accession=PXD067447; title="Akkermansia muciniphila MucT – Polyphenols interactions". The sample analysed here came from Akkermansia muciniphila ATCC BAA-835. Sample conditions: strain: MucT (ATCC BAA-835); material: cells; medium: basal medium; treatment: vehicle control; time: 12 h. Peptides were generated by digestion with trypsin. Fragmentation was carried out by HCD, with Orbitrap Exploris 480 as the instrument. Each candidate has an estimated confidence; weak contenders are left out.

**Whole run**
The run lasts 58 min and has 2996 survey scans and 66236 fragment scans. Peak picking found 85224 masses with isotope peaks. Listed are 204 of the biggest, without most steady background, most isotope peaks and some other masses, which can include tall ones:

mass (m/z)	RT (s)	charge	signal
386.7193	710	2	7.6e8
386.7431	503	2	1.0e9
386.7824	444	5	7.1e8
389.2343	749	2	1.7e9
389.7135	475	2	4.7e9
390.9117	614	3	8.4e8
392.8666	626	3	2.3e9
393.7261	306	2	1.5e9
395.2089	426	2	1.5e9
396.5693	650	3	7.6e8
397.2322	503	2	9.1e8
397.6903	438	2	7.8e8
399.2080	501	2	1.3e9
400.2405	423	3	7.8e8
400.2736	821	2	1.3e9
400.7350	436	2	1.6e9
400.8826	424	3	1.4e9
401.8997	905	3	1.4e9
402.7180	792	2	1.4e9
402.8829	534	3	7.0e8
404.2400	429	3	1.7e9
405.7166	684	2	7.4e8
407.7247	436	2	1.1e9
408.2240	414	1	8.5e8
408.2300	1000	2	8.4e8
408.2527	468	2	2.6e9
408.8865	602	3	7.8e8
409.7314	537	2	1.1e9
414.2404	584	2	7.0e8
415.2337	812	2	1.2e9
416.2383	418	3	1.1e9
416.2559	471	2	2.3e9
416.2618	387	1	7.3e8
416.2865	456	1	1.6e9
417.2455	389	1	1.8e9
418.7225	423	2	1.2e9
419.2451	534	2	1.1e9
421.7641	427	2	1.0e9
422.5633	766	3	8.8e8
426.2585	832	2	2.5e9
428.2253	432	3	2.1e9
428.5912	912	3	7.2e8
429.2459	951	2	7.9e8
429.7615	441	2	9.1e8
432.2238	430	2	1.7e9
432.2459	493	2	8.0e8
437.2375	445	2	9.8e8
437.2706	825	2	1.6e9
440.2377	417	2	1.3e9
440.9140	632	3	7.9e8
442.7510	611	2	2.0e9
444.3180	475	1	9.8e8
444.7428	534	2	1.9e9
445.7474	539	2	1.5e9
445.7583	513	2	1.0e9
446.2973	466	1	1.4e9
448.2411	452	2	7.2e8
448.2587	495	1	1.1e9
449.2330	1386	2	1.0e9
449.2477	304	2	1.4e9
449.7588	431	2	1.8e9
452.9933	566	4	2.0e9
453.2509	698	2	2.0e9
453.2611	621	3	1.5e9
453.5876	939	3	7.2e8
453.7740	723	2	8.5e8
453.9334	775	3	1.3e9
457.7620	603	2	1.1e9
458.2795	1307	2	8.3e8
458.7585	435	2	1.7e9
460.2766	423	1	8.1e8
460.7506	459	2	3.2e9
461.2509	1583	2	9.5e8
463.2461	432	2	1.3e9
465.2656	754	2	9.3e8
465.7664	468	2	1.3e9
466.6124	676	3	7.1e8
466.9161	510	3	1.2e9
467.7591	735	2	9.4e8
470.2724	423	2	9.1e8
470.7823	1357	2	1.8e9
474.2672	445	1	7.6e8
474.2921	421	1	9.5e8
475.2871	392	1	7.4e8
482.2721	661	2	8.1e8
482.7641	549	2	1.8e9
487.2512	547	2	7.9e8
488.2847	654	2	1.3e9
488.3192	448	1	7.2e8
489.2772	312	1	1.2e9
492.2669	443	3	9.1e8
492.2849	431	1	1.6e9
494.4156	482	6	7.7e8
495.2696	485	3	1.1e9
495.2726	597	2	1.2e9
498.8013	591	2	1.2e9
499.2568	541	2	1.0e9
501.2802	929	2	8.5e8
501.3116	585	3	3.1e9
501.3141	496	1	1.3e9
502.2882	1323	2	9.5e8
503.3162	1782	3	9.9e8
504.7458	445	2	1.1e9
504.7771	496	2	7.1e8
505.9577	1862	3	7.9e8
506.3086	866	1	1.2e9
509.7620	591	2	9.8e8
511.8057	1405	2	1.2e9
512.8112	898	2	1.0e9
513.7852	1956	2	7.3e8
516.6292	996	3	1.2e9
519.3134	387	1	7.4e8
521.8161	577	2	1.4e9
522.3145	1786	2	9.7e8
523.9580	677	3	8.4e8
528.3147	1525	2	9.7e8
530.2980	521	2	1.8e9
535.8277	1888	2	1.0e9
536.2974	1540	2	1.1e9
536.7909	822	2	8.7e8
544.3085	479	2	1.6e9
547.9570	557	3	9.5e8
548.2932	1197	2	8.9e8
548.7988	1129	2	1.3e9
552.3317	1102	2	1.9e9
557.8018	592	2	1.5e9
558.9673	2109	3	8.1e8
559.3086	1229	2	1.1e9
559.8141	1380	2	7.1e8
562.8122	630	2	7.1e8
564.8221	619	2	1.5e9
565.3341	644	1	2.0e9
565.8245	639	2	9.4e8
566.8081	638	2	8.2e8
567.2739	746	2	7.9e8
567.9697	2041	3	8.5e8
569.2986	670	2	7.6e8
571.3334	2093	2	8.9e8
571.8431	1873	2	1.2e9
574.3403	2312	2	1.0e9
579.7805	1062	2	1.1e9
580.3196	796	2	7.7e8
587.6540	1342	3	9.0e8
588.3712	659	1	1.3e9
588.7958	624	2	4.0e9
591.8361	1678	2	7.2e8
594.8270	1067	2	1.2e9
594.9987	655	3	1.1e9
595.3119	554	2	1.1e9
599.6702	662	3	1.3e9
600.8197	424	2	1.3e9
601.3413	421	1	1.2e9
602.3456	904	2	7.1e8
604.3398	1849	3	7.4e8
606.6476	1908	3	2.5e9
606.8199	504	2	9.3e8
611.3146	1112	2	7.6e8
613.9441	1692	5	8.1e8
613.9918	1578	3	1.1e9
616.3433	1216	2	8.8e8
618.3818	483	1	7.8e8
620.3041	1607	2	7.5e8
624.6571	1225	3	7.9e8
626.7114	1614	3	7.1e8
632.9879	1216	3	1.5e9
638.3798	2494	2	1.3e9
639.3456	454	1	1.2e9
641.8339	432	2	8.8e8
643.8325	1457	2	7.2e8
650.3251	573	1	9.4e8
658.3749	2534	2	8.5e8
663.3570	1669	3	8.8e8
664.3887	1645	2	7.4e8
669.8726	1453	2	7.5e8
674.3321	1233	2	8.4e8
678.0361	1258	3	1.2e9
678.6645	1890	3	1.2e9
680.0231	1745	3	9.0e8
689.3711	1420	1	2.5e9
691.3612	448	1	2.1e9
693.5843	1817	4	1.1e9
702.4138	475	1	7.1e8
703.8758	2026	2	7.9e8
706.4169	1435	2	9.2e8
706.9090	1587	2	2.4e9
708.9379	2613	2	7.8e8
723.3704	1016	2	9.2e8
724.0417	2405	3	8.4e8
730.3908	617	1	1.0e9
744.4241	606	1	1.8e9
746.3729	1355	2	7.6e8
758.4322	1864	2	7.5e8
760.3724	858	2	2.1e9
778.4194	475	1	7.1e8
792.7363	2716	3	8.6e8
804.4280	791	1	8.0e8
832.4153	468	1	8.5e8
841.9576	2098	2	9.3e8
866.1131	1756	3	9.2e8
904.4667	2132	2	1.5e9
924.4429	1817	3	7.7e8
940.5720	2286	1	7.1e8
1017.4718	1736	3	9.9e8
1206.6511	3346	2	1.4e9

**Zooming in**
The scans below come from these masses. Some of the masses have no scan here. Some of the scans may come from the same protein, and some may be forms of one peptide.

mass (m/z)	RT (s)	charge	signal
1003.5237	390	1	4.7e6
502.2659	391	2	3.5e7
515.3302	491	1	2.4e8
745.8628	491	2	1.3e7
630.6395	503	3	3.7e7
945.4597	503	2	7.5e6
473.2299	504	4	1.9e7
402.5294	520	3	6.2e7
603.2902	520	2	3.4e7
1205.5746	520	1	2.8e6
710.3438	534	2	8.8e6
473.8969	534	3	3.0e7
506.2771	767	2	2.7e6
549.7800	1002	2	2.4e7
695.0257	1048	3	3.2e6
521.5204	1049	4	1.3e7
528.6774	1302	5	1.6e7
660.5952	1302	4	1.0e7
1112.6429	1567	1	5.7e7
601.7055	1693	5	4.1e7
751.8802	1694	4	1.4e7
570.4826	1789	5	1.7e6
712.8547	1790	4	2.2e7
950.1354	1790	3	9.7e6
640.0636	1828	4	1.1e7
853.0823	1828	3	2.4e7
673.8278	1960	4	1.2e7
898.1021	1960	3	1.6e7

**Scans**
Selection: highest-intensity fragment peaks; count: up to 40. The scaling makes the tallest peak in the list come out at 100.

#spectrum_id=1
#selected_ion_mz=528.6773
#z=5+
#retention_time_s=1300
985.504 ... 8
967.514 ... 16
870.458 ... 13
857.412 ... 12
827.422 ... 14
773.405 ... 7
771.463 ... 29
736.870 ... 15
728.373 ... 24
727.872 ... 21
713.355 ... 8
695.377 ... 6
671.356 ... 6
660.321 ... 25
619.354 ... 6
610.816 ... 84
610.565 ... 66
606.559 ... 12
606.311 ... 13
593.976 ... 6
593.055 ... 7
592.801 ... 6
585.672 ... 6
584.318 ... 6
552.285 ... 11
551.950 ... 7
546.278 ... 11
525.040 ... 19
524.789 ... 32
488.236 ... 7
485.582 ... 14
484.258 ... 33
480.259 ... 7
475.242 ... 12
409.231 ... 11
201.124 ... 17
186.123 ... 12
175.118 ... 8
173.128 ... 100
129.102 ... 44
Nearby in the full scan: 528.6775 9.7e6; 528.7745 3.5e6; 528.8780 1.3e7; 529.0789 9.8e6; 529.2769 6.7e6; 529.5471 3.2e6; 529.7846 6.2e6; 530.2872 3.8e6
Candidate: SLAERVQESGKPMKMPPLNAYHR, 0.90
From: KH domain-containing protein (CXT95_09190, A0A2N8HZ16)
Annotation: 175.118: y1, 475.242: y3, 546.278: y4, 660.321: y5, 773.405: y6, 870.458: y7, 967.514: y8, 484.258: y8 2+, 727.872: y12 2+, 485.582: y12 3+, 201.124: b2, 173.128: a2, 488.236: int. PMKM, 728.373: y12 2+ isotope

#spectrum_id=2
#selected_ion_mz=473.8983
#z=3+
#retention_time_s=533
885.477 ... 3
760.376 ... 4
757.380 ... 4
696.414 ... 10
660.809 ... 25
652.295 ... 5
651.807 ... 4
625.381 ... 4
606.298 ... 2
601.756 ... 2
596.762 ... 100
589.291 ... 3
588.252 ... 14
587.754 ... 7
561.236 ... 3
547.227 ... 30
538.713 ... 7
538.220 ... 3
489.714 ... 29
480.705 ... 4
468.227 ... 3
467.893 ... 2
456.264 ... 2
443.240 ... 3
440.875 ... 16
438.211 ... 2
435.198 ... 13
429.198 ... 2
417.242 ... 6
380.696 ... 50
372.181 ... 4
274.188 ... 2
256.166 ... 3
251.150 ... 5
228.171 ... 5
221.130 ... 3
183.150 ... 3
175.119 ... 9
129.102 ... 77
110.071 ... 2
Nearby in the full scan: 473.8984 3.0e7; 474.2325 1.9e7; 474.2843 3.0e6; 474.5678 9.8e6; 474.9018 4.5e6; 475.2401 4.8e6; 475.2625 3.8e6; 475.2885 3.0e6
Candidate: VKVDCDHYRER, 0.99
From: KH domain-containing protein (CXT95_09190, A0A2N8HZ16)
Annotation: 175.119: y1, 380.696: y5 2+, 438.211: y6 2+, 489.714: y7 2+, 547.227: y8 2+, 596.762: y9 2+, 660.809: y10 2+, 440.875: y10 3+, 228.171: b2, 443.240: y3-NH3, 606.298: y4-NH3, 372.181: y5-NH3 2+, 480.705: y7-H2O 2+, 538.220: y8-H2O 2+, 538.713: y8-NH3 2+, 587.754: y9-H2O 2+, 588.252: y9-NH3 2+, 651.807: y10-H2O 2+, 652.295: y10-NH3 2+, 467.893: parent-H2O 3+, 468.227: parent-NH3 3+, 110.071: imm H

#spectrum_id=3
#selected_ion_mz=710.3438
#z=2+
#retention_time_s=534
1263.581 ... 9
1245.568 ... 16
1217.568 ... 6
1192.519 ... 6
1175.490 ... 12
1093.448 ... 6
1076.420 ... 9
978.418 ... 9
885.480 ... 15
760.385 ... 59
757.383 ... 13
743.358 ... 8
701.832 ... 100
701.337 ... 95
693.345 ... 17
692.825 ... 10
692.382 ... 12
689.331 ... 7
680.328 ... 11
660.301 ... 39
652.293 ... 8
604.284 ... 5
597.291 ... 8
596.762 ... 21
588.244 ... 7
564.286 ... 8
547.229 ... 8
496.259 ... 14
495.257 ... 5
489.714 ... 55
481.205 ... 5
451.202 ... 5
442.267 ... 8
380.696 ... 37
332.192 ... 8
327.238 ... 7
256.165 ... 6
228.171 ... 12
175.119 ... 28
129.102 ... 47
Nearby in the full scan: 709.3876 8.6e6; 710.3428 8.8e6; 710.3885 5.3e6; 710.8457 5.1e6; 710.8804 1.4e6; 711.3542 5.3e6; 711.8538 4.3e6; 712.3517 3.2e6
The same neutral mass as scan 2, at another charge and at about the same time. The peaks in common include that scan's b2, y1, y5 2+, y7 2+, y8 2+ and y9 2+.
Candidate: VKVDCDHYRER, 0.99
From: KH domain-containing protein (CXT95_09190, A0A2N8HZ16)
Annotation: 175.119: y1, 760.385: y5, 380.696: y5 2+, 978.418: y7, 489.714: y7 2+, 1093.448: y8, 547.229: y8 2+, 1192.519: y9, 596.762: y9 2+, 228.171: b2, 327.238: b3, 442.267: b4, 660.301: b6, 1245.568: b10, 743.358: y5-NH3, 481.205: y7-NH3 2+, 1076.420: y8-NH3, 1175.490: y9-NH3, 588.244: y9-NH3 2+, 652.293: y10-NH3 2+, 1217.568: a10, 701.337: parent-H2O 2+, 701.832: parent-NH3 2+

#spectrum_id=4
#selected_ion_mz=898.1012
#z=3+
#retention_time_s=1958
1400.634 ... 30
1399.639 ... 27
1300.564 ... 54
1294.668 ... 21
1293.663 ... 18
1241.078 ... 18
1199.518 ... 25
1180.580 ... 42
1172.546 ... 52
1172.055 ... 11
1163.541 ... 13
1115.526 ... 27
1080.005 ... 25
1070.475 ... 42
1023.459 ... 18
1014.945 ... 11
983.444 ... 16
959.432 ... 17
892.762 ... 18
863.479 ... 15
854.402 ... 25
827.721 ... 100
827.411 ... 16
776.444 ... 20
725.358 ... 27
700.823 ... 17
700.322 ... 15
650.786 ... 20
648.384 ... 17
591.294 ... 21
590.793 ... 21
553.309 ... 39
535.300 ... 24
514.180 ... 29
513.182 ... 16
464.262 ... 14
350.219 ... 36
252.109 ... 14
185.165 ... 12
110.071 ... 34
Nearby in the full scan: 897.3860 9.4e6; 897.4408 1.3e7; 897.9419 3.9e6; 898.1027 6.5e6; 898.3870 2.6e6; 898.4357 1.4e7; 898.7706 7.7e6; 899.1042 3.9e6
Candidate: LVHNALQSMEGIVTESEEGDSRYK, 0.99
From: KH domain-containing protein (CXT95_09190, A0A2N8HZ16)
Annotation: 553.309: y4, 725.358: y6, 854.402: y7, 983.444: y8, 1070.475: y9, 1199.518: y10, 1300.564: y11, 650.786: y11 2+, 1399.639: y12, 700.322: y12 2+, 350.219: b3, 464.262: b4, 535.300: b5, 648.384: b6, 776.444: b7, 863.479: b8, 1180.580: b11, 590.793: b11 2+, 1293.663: b12, 185.165: a2, 252.109: int. HN, 110.071: imm H, 591.294: b11 2+ isotope, 700.823: y12 2+ isotope, 1294.668: b12 isotope, 1400.634: y12 isotope

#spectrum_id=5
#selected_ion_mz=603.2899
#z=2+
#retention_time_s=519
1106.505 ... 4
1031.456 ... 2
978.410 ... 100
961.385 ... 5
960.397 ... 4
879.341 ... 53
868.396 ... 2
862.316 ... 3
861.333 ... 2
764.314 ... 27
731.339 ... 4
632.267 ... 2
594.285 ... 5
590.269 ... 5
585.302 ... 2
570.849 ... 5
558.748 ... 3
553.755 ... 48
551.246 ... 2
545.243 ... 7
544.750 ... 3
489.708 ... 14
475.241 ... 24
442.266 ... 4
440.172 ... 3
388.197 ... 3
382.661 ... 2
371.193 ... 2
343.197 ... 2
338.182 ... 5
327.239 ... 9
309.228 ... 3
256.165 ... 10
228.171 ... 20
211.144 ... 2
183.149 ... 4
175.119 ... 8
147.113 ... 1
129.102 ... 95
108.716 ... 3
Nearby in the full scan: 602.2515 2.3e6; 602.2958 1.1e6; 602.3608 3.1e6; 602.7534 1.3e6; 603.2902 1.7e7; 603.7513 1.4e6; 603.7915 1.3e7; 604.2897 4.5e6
Against scan 3, the neutral mass is about 214.11 Da lighter. Shared peaks include that scan's b2, b3, b4 and y1. Moved by the same mass, divided by the ion's charge: scan 3's b10 to 1031.456 (b8 here), y7 to 764.314 (y5 here), y7 2+ to 382.661 (y5 2+ here), y8 to 879.341 (y6 here), y8 2+ to 440.172 (y6 2+ here).
Candidate: VKVDC(pam)DHYR, 0.90
From: KH domain-containing protein (CXT95_09190, A0A2N8HZ16)
Annotation: 175.119: y1, 338.182: y2, 475.241: y3, 590.269: y4, 764.314: y5, 382.661: y5 2+, 879.341: y6, 440.172: y6 2+, 978.410: y7, 489.708: y7 2+, 1106.505: y8, 553.755: y8 2+, 228.171: b2, 327.239: b3, 442.266: b4, 731.339: b6, 868.396: b7, 1031.456: b8, 861.333: y6-H2O, 862.316: y6-NH3, 960.397: y7-H2O, 961.385: y7-NH3, 544.750: y8-H2O 2+, 545.243: y8-NH3 2+, 211.144: b2-NH3, 309.228: b3-H2O, 594.285: parent-H2O 2+, 343.197: int. KVD

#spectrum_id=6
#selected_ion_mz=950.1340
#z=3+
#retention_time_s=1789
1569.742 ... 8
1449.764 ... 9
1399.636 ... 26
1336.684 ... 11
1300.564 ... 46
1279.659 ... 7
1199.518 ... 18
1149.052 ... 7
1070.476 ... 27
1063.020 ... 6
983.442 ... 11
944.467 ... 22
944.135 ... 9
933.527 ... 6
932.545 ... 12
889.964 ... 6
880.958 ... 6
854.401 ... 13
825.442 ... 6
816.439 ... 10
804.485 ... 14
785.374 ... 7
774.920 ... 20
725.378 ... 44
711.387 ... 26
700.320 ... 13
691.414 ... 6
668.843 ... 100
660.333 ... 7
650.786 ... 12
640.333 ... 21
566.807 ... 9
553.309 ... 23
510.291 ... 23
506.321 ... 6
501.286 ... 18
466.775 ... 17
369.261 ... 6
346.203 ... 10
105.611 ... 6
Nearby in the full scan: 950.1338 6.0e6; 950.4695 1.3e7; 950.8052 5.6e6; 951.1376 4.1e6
Relative to scan 4, the neutral mass is about 156.10 Da heavier. Recurring here: scan 4's y7, y8, y9, y10, y11, y11 2+, y12 and y12 2+. Moved by the same mass, divided by the ion's charge: scan 4's b3 to 506.321 (b4 here), b6 to 804.485 (b7 here), b7 to 932.545 (b8 here), b11 to 1336.684 (b12 here), b11 2+ to 668.843 (b12 2+ here).
Candidate: RLVHNALQSMEGIVTESEEGDSRYK, 0.99
From: KH domain-containing protein (CXT95_09190, A0A2N8HZ16)
Annotation: 553.309: y4, 854.401: y7, 983.442: y8, 1070.476: y9, 1199.518: y10, 1300.564: y11, 650.786: y11 2+, 1399.636: y12, 700.320: y12 2+, 1569.742: y14, 785.374: y14 2+, 369.261: b3, 506.321: b4, 346.203: b6 2+, 804.485: b7, 932.545: b8, 466.775: b8 2+, 510.291: b9 2+, 1279.659: b11, 640.333: b11 2+, 1336.684: b12, 668.843: b12 2+, 1449.764: b13, 774.920: b14 2+, 825.442: b15 2+, 889.964: b16 2+, 501.286: b9-H2O 2+, 566.807: b10-H2O 2+, 660.333: b12-NH3 2+, 816.439: b15-H2O 2+, 880.958: b16-H2O 2+, 944.135: parent-H2O 3+, 944.467: parent-NH3 3+

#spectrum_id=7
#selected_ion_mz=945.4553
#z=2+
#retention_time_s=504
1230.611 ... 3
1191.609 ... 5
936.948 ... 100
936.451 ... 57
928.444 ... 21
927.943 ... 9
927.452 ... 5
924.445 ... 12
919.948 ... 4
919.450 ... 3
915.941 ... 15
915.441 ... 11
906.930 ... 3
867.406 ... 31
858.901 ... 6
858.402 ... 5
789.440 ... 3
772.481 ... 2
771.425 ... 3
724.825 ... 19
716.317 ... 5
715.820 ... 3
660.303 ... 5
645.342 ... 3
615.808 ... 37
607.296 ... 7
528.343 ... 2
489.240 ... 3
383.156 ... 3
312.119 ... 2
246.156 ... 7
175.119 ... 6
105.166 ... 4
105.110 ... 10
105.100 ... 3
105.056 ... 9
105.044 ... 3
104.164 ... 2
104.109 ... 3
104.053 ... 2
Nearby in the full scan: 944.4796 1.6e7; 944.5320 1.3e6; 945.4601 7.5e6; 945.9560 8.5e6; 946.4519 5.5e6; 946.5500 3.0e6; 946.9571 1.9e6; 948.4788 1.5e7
Against scan 2, this peptide measures about 470.22 Da heavier. Shared peaks include that scan's y1. Shifted by that mass, divided by the ion's charge: scan 2's y5 2+ to 615.808 (y9 2+ here), y7 2+ to 724.825 (y11 2+ here).
Candidate: VKVDCDHYRERNEAR, 0.90
From: KH domain-containing protein (CXT95_09190, A0A2N8HZ16)
Annotation: 175.119: y1, 246.156: y2, 489.240: y4, 645.342: y5, 1230.611: y9, 615.808: y9 2+, 724.825: y11 2+, 660.303: b6, 858.402: b14 2+, 607.296: y9-NH3 2+, 715.820: y11-H2O 2+, 716.317: y11-NH3 2+, 936.451: parent-H2O 2+, 936.948: parent-NH3 2+, 858.901: b14 2+ isotope

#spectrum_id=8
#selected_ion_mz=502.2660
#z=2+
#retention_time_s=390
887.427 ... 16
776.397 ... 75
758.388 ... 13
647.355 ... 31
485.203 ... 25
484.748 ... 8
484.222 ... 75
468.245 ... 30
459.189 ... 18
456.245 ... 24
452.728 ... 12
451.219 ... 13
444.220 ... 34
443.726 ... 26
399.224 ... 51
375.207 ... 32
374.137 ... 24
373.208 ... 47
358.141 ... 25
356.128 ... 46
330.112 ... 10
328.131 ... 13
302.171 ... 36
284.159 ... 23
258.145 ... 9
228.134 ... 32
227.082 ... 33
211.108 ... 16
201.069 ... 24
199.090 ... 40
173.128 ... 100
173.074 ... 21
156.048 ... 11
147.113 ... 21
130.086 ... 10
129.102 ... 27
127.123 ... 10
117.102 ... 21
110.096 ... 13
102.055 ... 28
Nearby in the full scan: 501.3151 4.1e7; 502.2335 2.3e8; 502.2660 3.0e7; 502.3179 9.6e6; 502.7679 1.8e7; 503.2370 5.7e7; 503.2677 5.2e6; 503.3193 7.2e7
Candidate: VQESGKPMK, 0.99
From: KH domain-containing protein (CXT95_09190, A0A2N8HZ16)
Annotation: 147.113: y1, 375.207: y3, 647.355: y6, 776.397: y7, 452.728: y8 2+, 228.134: b2, 129.102: y1-H2O, 130.086: y1-NH3, 758.388: y7-H2O, 887.427: y8-NH3, 443.726: y8-H2O 2+, 444.220: y8-NH3 2+, 211.108: b2-NH3, 102.055: imm E

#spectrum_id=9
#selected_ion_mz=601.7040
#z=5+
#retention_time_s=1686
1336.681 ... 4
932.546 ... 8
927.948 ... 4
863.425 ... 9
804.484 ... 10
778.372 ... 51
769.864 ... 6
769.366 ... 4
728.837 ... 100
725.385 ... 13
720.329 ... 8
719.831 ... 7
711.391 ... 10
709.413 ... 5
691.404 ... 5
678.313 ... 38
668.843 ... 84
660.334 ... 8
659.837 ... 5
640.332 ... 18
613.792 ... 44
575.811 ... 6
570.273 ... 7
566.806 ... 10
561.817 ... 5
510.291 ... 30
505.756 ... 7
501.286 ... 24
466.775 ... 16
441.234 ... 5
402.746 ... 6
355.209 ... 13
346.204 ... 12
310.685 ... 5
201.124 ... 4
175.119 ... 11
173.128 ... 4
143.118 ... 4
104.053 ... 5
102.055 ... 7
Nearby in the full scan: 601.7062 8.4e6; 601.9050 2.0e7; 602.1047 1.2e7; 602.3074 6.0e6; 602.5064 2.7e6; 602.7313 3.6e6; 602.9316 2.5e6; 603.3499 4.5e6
Compared with scan 6, this peptide measures about 156.10 Da heavier. The peaks in common include that scan's b6 2+, b7, b8, b8 2+, b9 2+, b11 2+, b12 and b12 2+. Moved by the same mass, divided by the ion's charge: that scan's y4 to 709.413 (y5 here), y11 2+ to 728.837 (y12 2+ here), y12 2+ to 778.372 (y13 2+ here), y14 2+ to 863.425 (y15 2+ here).
Candidate: RLVHNALQSMEGIVTESEEGDSRYKR, 0.99
From: KH domain-containing protein (CXT95_09190, A0A2N8HZ16)
Annotation: 175.119: y1, 709.413: y5, 355.209: y5 2+, 441.234: y7 2+, 505.756: y8 2+, 570.273: y9 2+, 613.792: y10 2+, 678.313: y11 2+, 728.837: y12 2+, 778.372: y13 2+, 863.425: y15 2+, 927.948: y16 2+, 310.685: b5 2+, 691.404: b6, 346.204: b6 2+, 804.484: b7, 402.746: b7 2+, 932.546: b8, 466.775: b8 2+, 510.291: b9 2+, 575.811: b10 2+, 640.332: b11 2+, 1336.681: b12, 668.843: b12 2+, 725.385: b13 2+, 719.831: y12-H2O 2+, 720.329: y12-NH3 2+, 769.366: y13-H2O 2+, 769.864: y13-NH3 2+, 501.286: b9-H2O 2+, 566.806: b10-H2O 2+, 659.837: b12-H2O 2+, 660.334: b12-NH3 2+, 173.128: int. VT-CO, 201.124: int. VT, 102.055: imm E, 104.053: imm M

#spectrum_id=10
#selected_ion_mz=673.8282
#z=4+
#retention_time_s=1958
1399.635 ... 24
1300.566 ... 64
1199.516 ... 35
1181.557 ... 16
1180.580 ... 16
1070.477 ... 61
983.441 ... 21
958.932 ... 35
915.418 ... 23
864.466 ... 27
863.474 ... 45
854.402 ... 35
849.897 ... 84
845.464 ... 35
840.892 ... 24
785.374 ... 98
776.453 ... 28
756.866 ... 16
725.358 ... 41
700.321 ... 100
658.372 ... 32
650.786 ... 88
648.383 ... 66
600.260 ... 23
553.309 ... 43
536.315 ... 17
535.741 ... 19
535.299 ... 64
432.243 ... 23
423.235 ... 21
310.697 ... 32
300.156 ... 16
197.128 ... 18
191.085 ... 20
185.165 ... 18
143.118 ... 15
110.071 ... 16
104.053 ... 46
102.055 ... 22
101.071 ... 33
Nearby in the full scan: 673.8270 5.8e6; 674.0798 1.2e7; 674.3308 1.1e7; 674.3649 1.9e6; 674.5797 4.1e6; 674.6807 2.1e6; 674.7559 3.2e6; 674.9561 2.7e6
Same neutral mass as scan 4, at another charge and at about the same time. Recurring here: scan 4's y7, y8, y9, y10, y11, y11 2+, y12 and y12 2+.
Candidate: LVHNALQSMEGIVTESEEGDSRYK, 0.99
From: KH domain-containing protein (CXT95_09190, A0A2N8HZ16)
Annotation: 553.309: y4, 725.358: y6, 854.402: y7, 983.441: y8, 1070.477: y9, 535.741: y9 2+, 1199.516: y10, 600.260: y10 2+, 1300.566: y11, 650.786: y11 2+, 1399.635: y12, 700.321: y12 2+, 756.866: y13 2+, 785.374: y14 2+, 849.897: y15 2+, 915.418: y16 2+, 958.932: y17 2+, 535.299: b5, 648.383: b6, 863.474: b8, 432.243: b8 2+, 1180.580: b11, 840.892: y15-H2O 2+, 845.464: b8-H2O, 423.235: b8-H2O 2+, 185.165: a2, 300.156: int. EGI, 101.071: imm Q, 102.055: imm E, 104.053: imm M, 110.071: imm H

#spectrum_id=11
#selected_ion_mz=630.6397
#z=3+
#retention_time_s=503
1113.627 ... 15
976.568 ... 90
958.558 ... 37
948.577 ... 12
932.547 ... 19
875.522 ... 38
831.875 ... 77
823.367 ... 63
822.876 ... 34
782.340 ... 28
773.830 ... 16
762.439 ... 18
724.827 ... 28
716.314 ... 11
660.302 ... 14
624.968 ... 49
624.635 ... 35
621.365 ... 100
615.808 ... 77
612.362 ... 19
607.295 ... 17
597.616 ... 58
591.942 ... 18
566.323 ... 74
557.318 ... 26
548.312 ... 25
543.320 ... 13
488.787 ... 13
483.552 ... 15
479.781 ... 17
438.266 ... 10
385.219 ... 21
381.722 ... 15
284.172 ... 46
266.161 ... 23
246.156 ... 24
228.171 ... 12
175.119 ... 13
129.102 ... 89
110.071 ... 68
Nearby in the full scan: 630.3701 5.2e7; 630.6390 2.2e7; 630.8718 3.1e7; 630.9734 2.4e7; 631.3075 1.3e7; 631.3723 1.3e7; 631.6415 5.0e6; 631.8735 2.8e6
Same neutral mass as scan 7, at another charge and at about the same time. Recurring here: that scan's b6, y1, y2, y9 2+ and y11 2+.
Candidate: VKVDCDHYRERNEAR, 0.90
From: KH domain-containing protein (CXT95_09190, A0A2N8HZ16)
Annotation: 175.119: y1, 246.156: y2, 615.808: y9 2+, 724.827: y11 2+, 782.340: y12 2+, 831.875: y13 2+, 597.616: y14 3+, 228.171: b2, 660.302: b6, 822.876: b13 2+, 607.295: y9-NH3 2+, 716.314: y11-NH3 2+, 773.830: y12-NH3 2+, 823.367: y13-NH3 2+, 624.635: parent-H2O 3+, 624.968: parent-NH3 3+, 110.071: imm H

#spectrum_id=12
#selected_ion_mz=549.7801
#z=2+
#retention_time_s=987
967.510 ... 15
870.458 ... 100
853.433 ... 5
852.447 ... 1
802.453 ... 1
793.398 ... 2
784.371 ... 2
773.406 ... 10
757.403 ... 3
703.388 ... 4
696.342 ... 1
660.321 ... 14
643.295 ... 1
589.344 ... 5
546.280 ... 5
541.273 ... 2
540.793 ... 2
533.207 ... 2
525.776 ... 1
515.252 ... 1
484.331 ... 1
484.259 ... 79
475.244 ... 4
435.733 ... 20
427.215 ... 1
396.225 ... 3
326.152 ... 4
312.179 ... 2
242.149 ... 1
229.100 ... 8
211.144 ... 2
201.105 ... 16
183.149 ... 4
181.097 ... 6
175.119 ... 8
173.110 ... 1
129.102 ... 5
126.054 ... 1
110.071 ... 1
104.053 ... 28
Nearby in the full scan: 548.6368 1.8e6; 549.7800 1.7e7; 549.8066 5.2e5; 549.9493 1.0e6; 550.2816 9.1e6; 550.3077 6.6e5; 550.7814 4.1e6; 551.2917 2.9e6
Relative to scan 1, this peptide measures about 1540.80 Da lighter. Recurring here: that scan's y1, y3, y4, y5, y6, y7, y8 and y8 2+.
Candidate: MPPLNAYHR, 0.99
From: KH domain-containing protein (CXT95_09190, A0A2N8HZ16)
Annotation: 175.119: y1, 312.179: y2, 475.244: y3, 546.280: y4, 660.321: y5, 773.406: y6, 870.458: y7, 435.733: y7 2+, 967.510: y8, 484.259: y8 2+, 229.100: b2, 326.152: b3, 643.295: y5-NH3, 853.433: y7-NH3, 427.215: y7-NH3 2+, 201.105: a2, 183.149: int. PL-CO, 211.144: int. PL, 396.225: int. PLNA, 696.342: int. PLNAYH, 104.053: imm M, 110.071: imm H

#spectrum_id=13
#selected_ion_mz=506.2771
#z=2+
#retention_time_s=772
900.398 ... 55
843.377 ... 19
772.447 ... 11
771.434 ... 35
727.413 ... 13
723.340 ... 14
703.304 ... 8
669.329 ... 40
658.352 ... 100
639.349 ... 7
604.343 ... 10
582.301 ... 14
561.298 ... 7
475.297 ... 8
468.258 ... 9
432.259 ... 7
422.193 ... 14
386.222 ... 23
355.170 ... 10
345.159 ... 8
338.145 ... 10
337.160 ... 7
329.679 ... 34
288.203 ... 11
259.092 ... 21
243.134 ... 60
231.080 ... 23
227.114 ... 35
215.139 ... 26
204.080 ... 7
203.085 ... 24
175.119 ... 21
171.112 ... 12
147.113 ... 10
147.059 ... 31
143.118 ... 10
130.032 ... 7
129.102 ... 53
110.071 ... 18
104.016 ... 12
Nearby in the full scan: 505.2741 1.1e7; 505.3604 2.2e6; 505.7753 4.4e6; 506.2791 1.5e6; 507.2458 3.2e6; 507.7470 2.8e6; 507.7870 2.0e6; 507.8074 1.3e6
Candidate: none found

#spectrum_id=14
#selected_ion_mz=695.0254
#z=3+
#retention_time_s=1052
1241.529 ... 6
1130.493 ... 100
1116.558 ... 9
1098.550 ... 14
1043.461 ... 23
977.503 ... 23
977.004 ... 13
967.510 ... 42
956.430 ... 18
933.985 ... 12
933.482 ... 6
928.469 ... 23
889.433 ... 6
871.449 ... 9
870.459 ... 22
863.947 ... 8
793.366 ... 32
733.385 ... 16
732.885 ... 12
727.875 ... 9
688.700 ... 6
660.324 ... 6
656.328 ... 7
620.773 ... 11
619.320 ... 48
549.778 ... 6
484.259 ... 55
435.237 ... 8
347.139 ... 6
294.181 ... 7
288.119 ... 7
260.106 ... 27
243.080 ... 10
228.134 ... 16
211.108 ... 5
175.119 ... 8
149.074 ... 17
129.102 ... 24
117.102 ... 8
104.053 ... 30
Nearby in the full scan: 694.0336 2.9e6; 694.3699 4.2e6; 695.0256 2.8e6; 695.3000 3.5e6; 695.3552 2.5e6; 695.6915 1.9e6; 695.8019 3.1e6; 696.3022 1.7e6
Against scan 1, this peptide measures about 556.30 Da lighter. Shared peaks include scan 1's y1, y5, y7, y8, y8 2+ and y12 2+.
Candidate: VQESGKPMKMPPLNAYHR, 0.90
From: KH domain-containing protein (CXT95_09190, A0A2N8HZ16)
Annotation: 175.119: y1, 660.324: y5, 870.459: y7, 967.510: y8, 484.259: y8 2+, 1098.550: y9, 549.778: y9 2+, 727.875: y12 2+, 863.947: y15 2+, 928.469: y16 2+, 619.320: y16 3+, 228.134: b2, 1116.558: b10, 211.108: b2-NH3, 104.053: imm M

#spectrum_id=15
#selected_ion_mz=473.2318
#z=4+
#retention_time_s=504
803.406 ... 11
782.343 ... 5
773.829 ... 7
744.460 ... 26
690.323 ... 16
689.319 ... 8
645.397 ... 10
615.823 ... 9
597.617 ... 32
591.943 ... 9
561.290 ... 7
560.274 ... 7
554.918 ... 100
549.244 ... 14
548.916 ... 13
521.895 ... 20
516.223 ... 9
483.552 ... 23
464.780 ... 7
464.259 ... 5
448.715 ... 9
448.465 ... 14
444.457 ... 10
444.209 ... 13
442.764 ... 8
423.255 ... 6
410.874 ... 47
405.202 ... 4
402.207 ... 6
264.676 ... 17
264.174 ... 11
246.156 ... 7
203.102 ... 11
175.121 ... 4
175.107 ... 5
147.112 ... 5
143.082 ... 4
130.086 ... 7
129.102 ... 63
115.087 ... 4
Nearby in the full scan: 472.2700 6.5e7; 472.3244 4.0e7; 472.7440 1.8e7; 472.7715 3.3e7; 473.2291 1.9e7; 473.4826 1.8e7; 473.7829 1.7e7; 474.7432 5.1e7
Same neutral mass as scan 11, in a different charge state and at about the same time. Recurring here: that scan's y1, y2, y12 2+ and y14 3+.
Candidate: VKVDCDHYRERNEAR, 0.99
From: KH domain-containing protein (CXT95_09190, A0A2N8HZ16)
Annotation: 175.121: y1, 246.156: y2, 410.874: y9 3+, 483.552: y11 3+, 782.343: y12 2+, 521.895: y12 3+, 554.918: y13 3+, 597.617: y14 3+, 448.465: y14 4+, 773.829: y12-NH3 2+, 448.715: y14 4+ isotope

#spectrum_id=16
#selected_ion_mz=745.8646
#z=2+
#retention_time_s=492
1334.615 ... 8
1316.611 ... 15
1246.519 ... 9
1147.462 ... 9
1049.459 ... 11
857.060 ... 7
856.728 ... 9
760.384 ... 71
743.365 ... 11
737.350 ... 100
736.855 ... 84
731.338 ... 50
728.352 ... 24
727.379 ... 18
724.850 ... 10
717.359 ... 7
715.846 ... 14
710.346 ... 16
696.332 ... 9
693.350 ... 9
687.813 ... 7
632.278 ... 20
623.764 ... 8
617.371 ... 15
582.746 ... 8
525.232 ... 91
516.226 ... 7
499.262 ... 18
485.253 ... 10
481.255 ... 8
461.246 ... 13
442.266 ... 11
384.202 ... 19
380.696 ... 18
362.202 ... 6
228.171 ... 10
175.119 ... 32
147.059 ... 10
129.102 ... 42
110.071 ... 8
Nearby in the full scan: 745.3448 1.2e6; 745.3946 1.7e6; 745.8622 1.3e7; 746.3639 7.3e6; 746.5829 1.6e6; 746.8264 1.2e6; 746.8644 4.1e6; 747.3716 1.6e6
Compared with scan 2, this peptide measures about 71.04 Da heavier. Shared peaks include that scan's b2, y1 and y5 2+. Moved by the same mass, divided by the ion's charge: that scan's y7 2+ to 525.232, y8 2+ to 582.746, y9 2+ to 632.278, y10 2+ to 696.332.
Candidate: VKVDC(pam)DHYRER, 0.75 or something else, 0.25
From: KH domain-containing protein (CXT95_09190, A0A2N8HZ16), if the peptide is right
Annotation: 175.119: y1, 760.384: y5, 380.696: y5 2+, 1049.459: y7, 525.232: y7 2+, 582.746: y8 2+, 632.278: y9 2+, 696.332: y10 2+, 228.171: b2, 442.266: b4, 731.338: b6, 1316.611: b10, 743.365: y5-NH3, 1147.462: y8-NH3, 1246.519: y9-NH3, 623.764: y9-NH3 2+, 687.813: y10-NH3 2+, 736.855: parent-H2O 2+, 737.350: parent-NH3 2+, 110.071: imm H

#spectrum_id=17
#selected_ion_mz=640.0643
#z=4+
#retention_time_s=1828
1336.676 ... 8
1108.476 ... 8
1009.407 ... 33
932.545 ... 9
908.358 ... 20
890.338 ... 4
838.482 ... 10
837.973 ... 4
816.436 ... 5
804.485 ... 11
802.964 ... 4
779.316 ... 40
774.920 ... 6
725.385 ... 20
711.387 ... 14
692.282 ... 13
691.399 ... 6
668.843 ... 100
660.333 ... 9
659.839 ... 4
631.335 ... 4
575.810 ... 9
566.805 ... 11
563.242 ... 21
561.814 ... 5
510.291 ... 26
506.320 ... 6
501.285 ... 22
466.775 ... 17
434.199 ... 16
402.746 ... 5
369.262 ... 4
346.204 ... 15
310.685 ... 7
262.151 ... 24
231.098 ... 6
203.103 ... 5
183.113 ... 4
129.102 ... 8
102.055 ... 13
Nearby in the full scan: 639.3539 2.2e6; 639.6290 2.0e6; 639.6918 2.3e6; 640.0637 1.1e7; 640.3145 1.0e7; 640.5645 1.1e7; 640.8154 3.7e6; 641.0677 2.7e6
Compared with scan 6, this peptide measures about 291.15 Da lighter. Shared peaks include scan 6's b6 2+, b7, b8, b8 2+, b9 2+, b12, b12 2+ and b14 2+. Moved by the same mass: scan 6's y4 to 262.151 (y2 here), y7 to 563.242 (y5 here), y8 to 692.282 (y6 here), y9 to 779.316 (y7 here), y10 to 908.358 (y8 here).
Candidate: RLVHNALQSMEGIVTESEEGDSR, 0.99
From: KH domain-containing protein (CXT95_09190, A0A2N8HZ16)
Annotation: 262.151: y2, 434.199: y4, 563.242: y5, 692.282: y6, 779.316: y7, 908.358: y8, 1009.407: y9, 1108.476: y10, 369.262: b3, 506.320: b4, 310.685: b5 2+, 691.399: b6, 346.204: b6 2+, 804.485: b7, 402.746: b7 2+, 932.545: b8, 466.775: b8 2+, 510.291: b9 2+, 575.810: b10 2+, 1336.676: b12, 668.843: b12 2+, 725.385: b13 2+, 774.920: b14 2+, 501.285: b9-H2O 2+, 566.805: b10-H2O 2+, 659.839: b12-H2O 2+, 660.333: b12-NH3 2+, 816.436: b15-H2O 2+, 203.103: int. TE-CO, 231.098: int. TE, 102.055: imm E

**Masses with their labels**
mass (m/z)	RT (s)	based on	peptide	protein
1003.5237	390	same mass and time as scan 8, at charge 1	VQESGKPMK	KH domain-containing protein (A0A2N8HZ16)
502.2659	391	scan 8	VQESGKPMK	KH domain-containing protein (A0A2N8HZ16)
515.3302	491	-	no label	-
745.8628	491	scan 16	VKVDC(pam)DHYRER (uncertain)	KH domain-containing protein (A0A2N8HZ16), if the peptide is right
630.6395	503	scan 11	VKVDCDHYRERNEAR	KH domain-containing protein (A0A2N8HZ16)
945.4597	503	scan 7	VKVDCDHYRERNEAR	KH domain-containing protein (A0A2N8HZ16)
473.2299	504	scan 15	VKVDCDHYRERNEAR	KH domain-containing protein (A0A2N8HZ16)
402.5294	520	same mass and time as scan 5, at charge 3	VKVDC(pam)DHYR	KH domain-containing protein (A0A2N8HZ16)
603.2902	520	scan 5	VKVDC(pam)DHYR	KH domain-containing protein (A0A2N8HZ16)
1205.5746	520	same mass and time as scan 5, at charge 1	VKVDC(pam)DHYR	KH domain-containing protein (A0A2N8HZ16)
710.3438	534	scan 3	VKVDCDHYRER	KH domain-containing protein (A0A2N8HZ16)
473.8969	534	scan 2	VKVDCDHYRER	KH domain-containing protein (A0A2N8HZ16)
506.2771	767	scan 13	no label	-
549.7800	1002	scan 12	MPPLNAYHR	KH domain-containing protein (A0A2N8HZ16)
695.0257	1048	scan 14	VQESGKPMKMPPLNAYHR	KH domain-containing protein (A0A2N8HZ16)
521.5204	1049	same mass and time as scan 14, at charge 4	VQESGKPMKMPPLNAYHR	KH domain-containing protein (A0A2N8HZ16)
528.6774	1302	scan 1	SLAERVQESGKPMKMPPLNAYHR	KH domain-containing protein (A0A2N8HZ16)
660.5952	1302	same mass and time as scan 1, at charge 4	SLAERVQESGKPMKMPPLNAYHR	KH domain-containing protein (A0A2N8HZ16)
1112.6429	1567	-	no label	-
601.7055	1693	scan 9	RLVHNALQSMEGIVTESEEGDSRYKR	KH domain-containing protein (A0A2N8HZ16)
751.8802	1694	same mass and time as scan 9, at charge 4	RLVHNALQSMEGIVTESEEGDSRYKR	KH domain-containing protein (A0A2N8HZ16)
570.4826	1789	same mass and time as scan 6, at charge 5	RLVHNALQSMEGIVTESEEGDSRYK	KH domain-containing protein (A0A2N8HZ16)
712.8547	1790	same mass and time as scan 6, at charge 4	RLVHNALQSMEGIVTESEEGDSRYK	KH domain-containing protein (A0A2N8HZ16)
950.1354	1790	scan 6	RLVHNALQSMEGIVTESEEGDSRYK	KH domain-containing protein (A0A2N8HZ16)
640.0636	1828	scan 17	RLVHNALQSMEGIVTESEEGDSR	KH domain-containing protein (A0A2N8HZ16)
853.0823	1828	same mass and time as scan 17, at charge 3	RLVHNALQSMEGIVTESEEGDSR	KH domain-containing protein (A0A2N8HZ16)
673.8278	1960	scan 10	LVHNALQSMEGIVTESEEGDSRYK	KH domain-containing protein (A0A2N8HZ16)
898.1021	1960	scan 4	LVHNALQSMEGIVTESEEGDSRYK	KH domain-containing protein (A0A2N8HZ16)

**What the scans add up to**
- Scans 1, 2, 3, 4, 5, 6, 7, 8, 9, 10, 11, 12, 14, 15 and 17: 11 peptides of KH domain-containing protein (CXT95_09190, A0A2N8HZ16). These scans cover residues 74-88 and 95-143 of its 149 residues. Scan 16 may belong here too.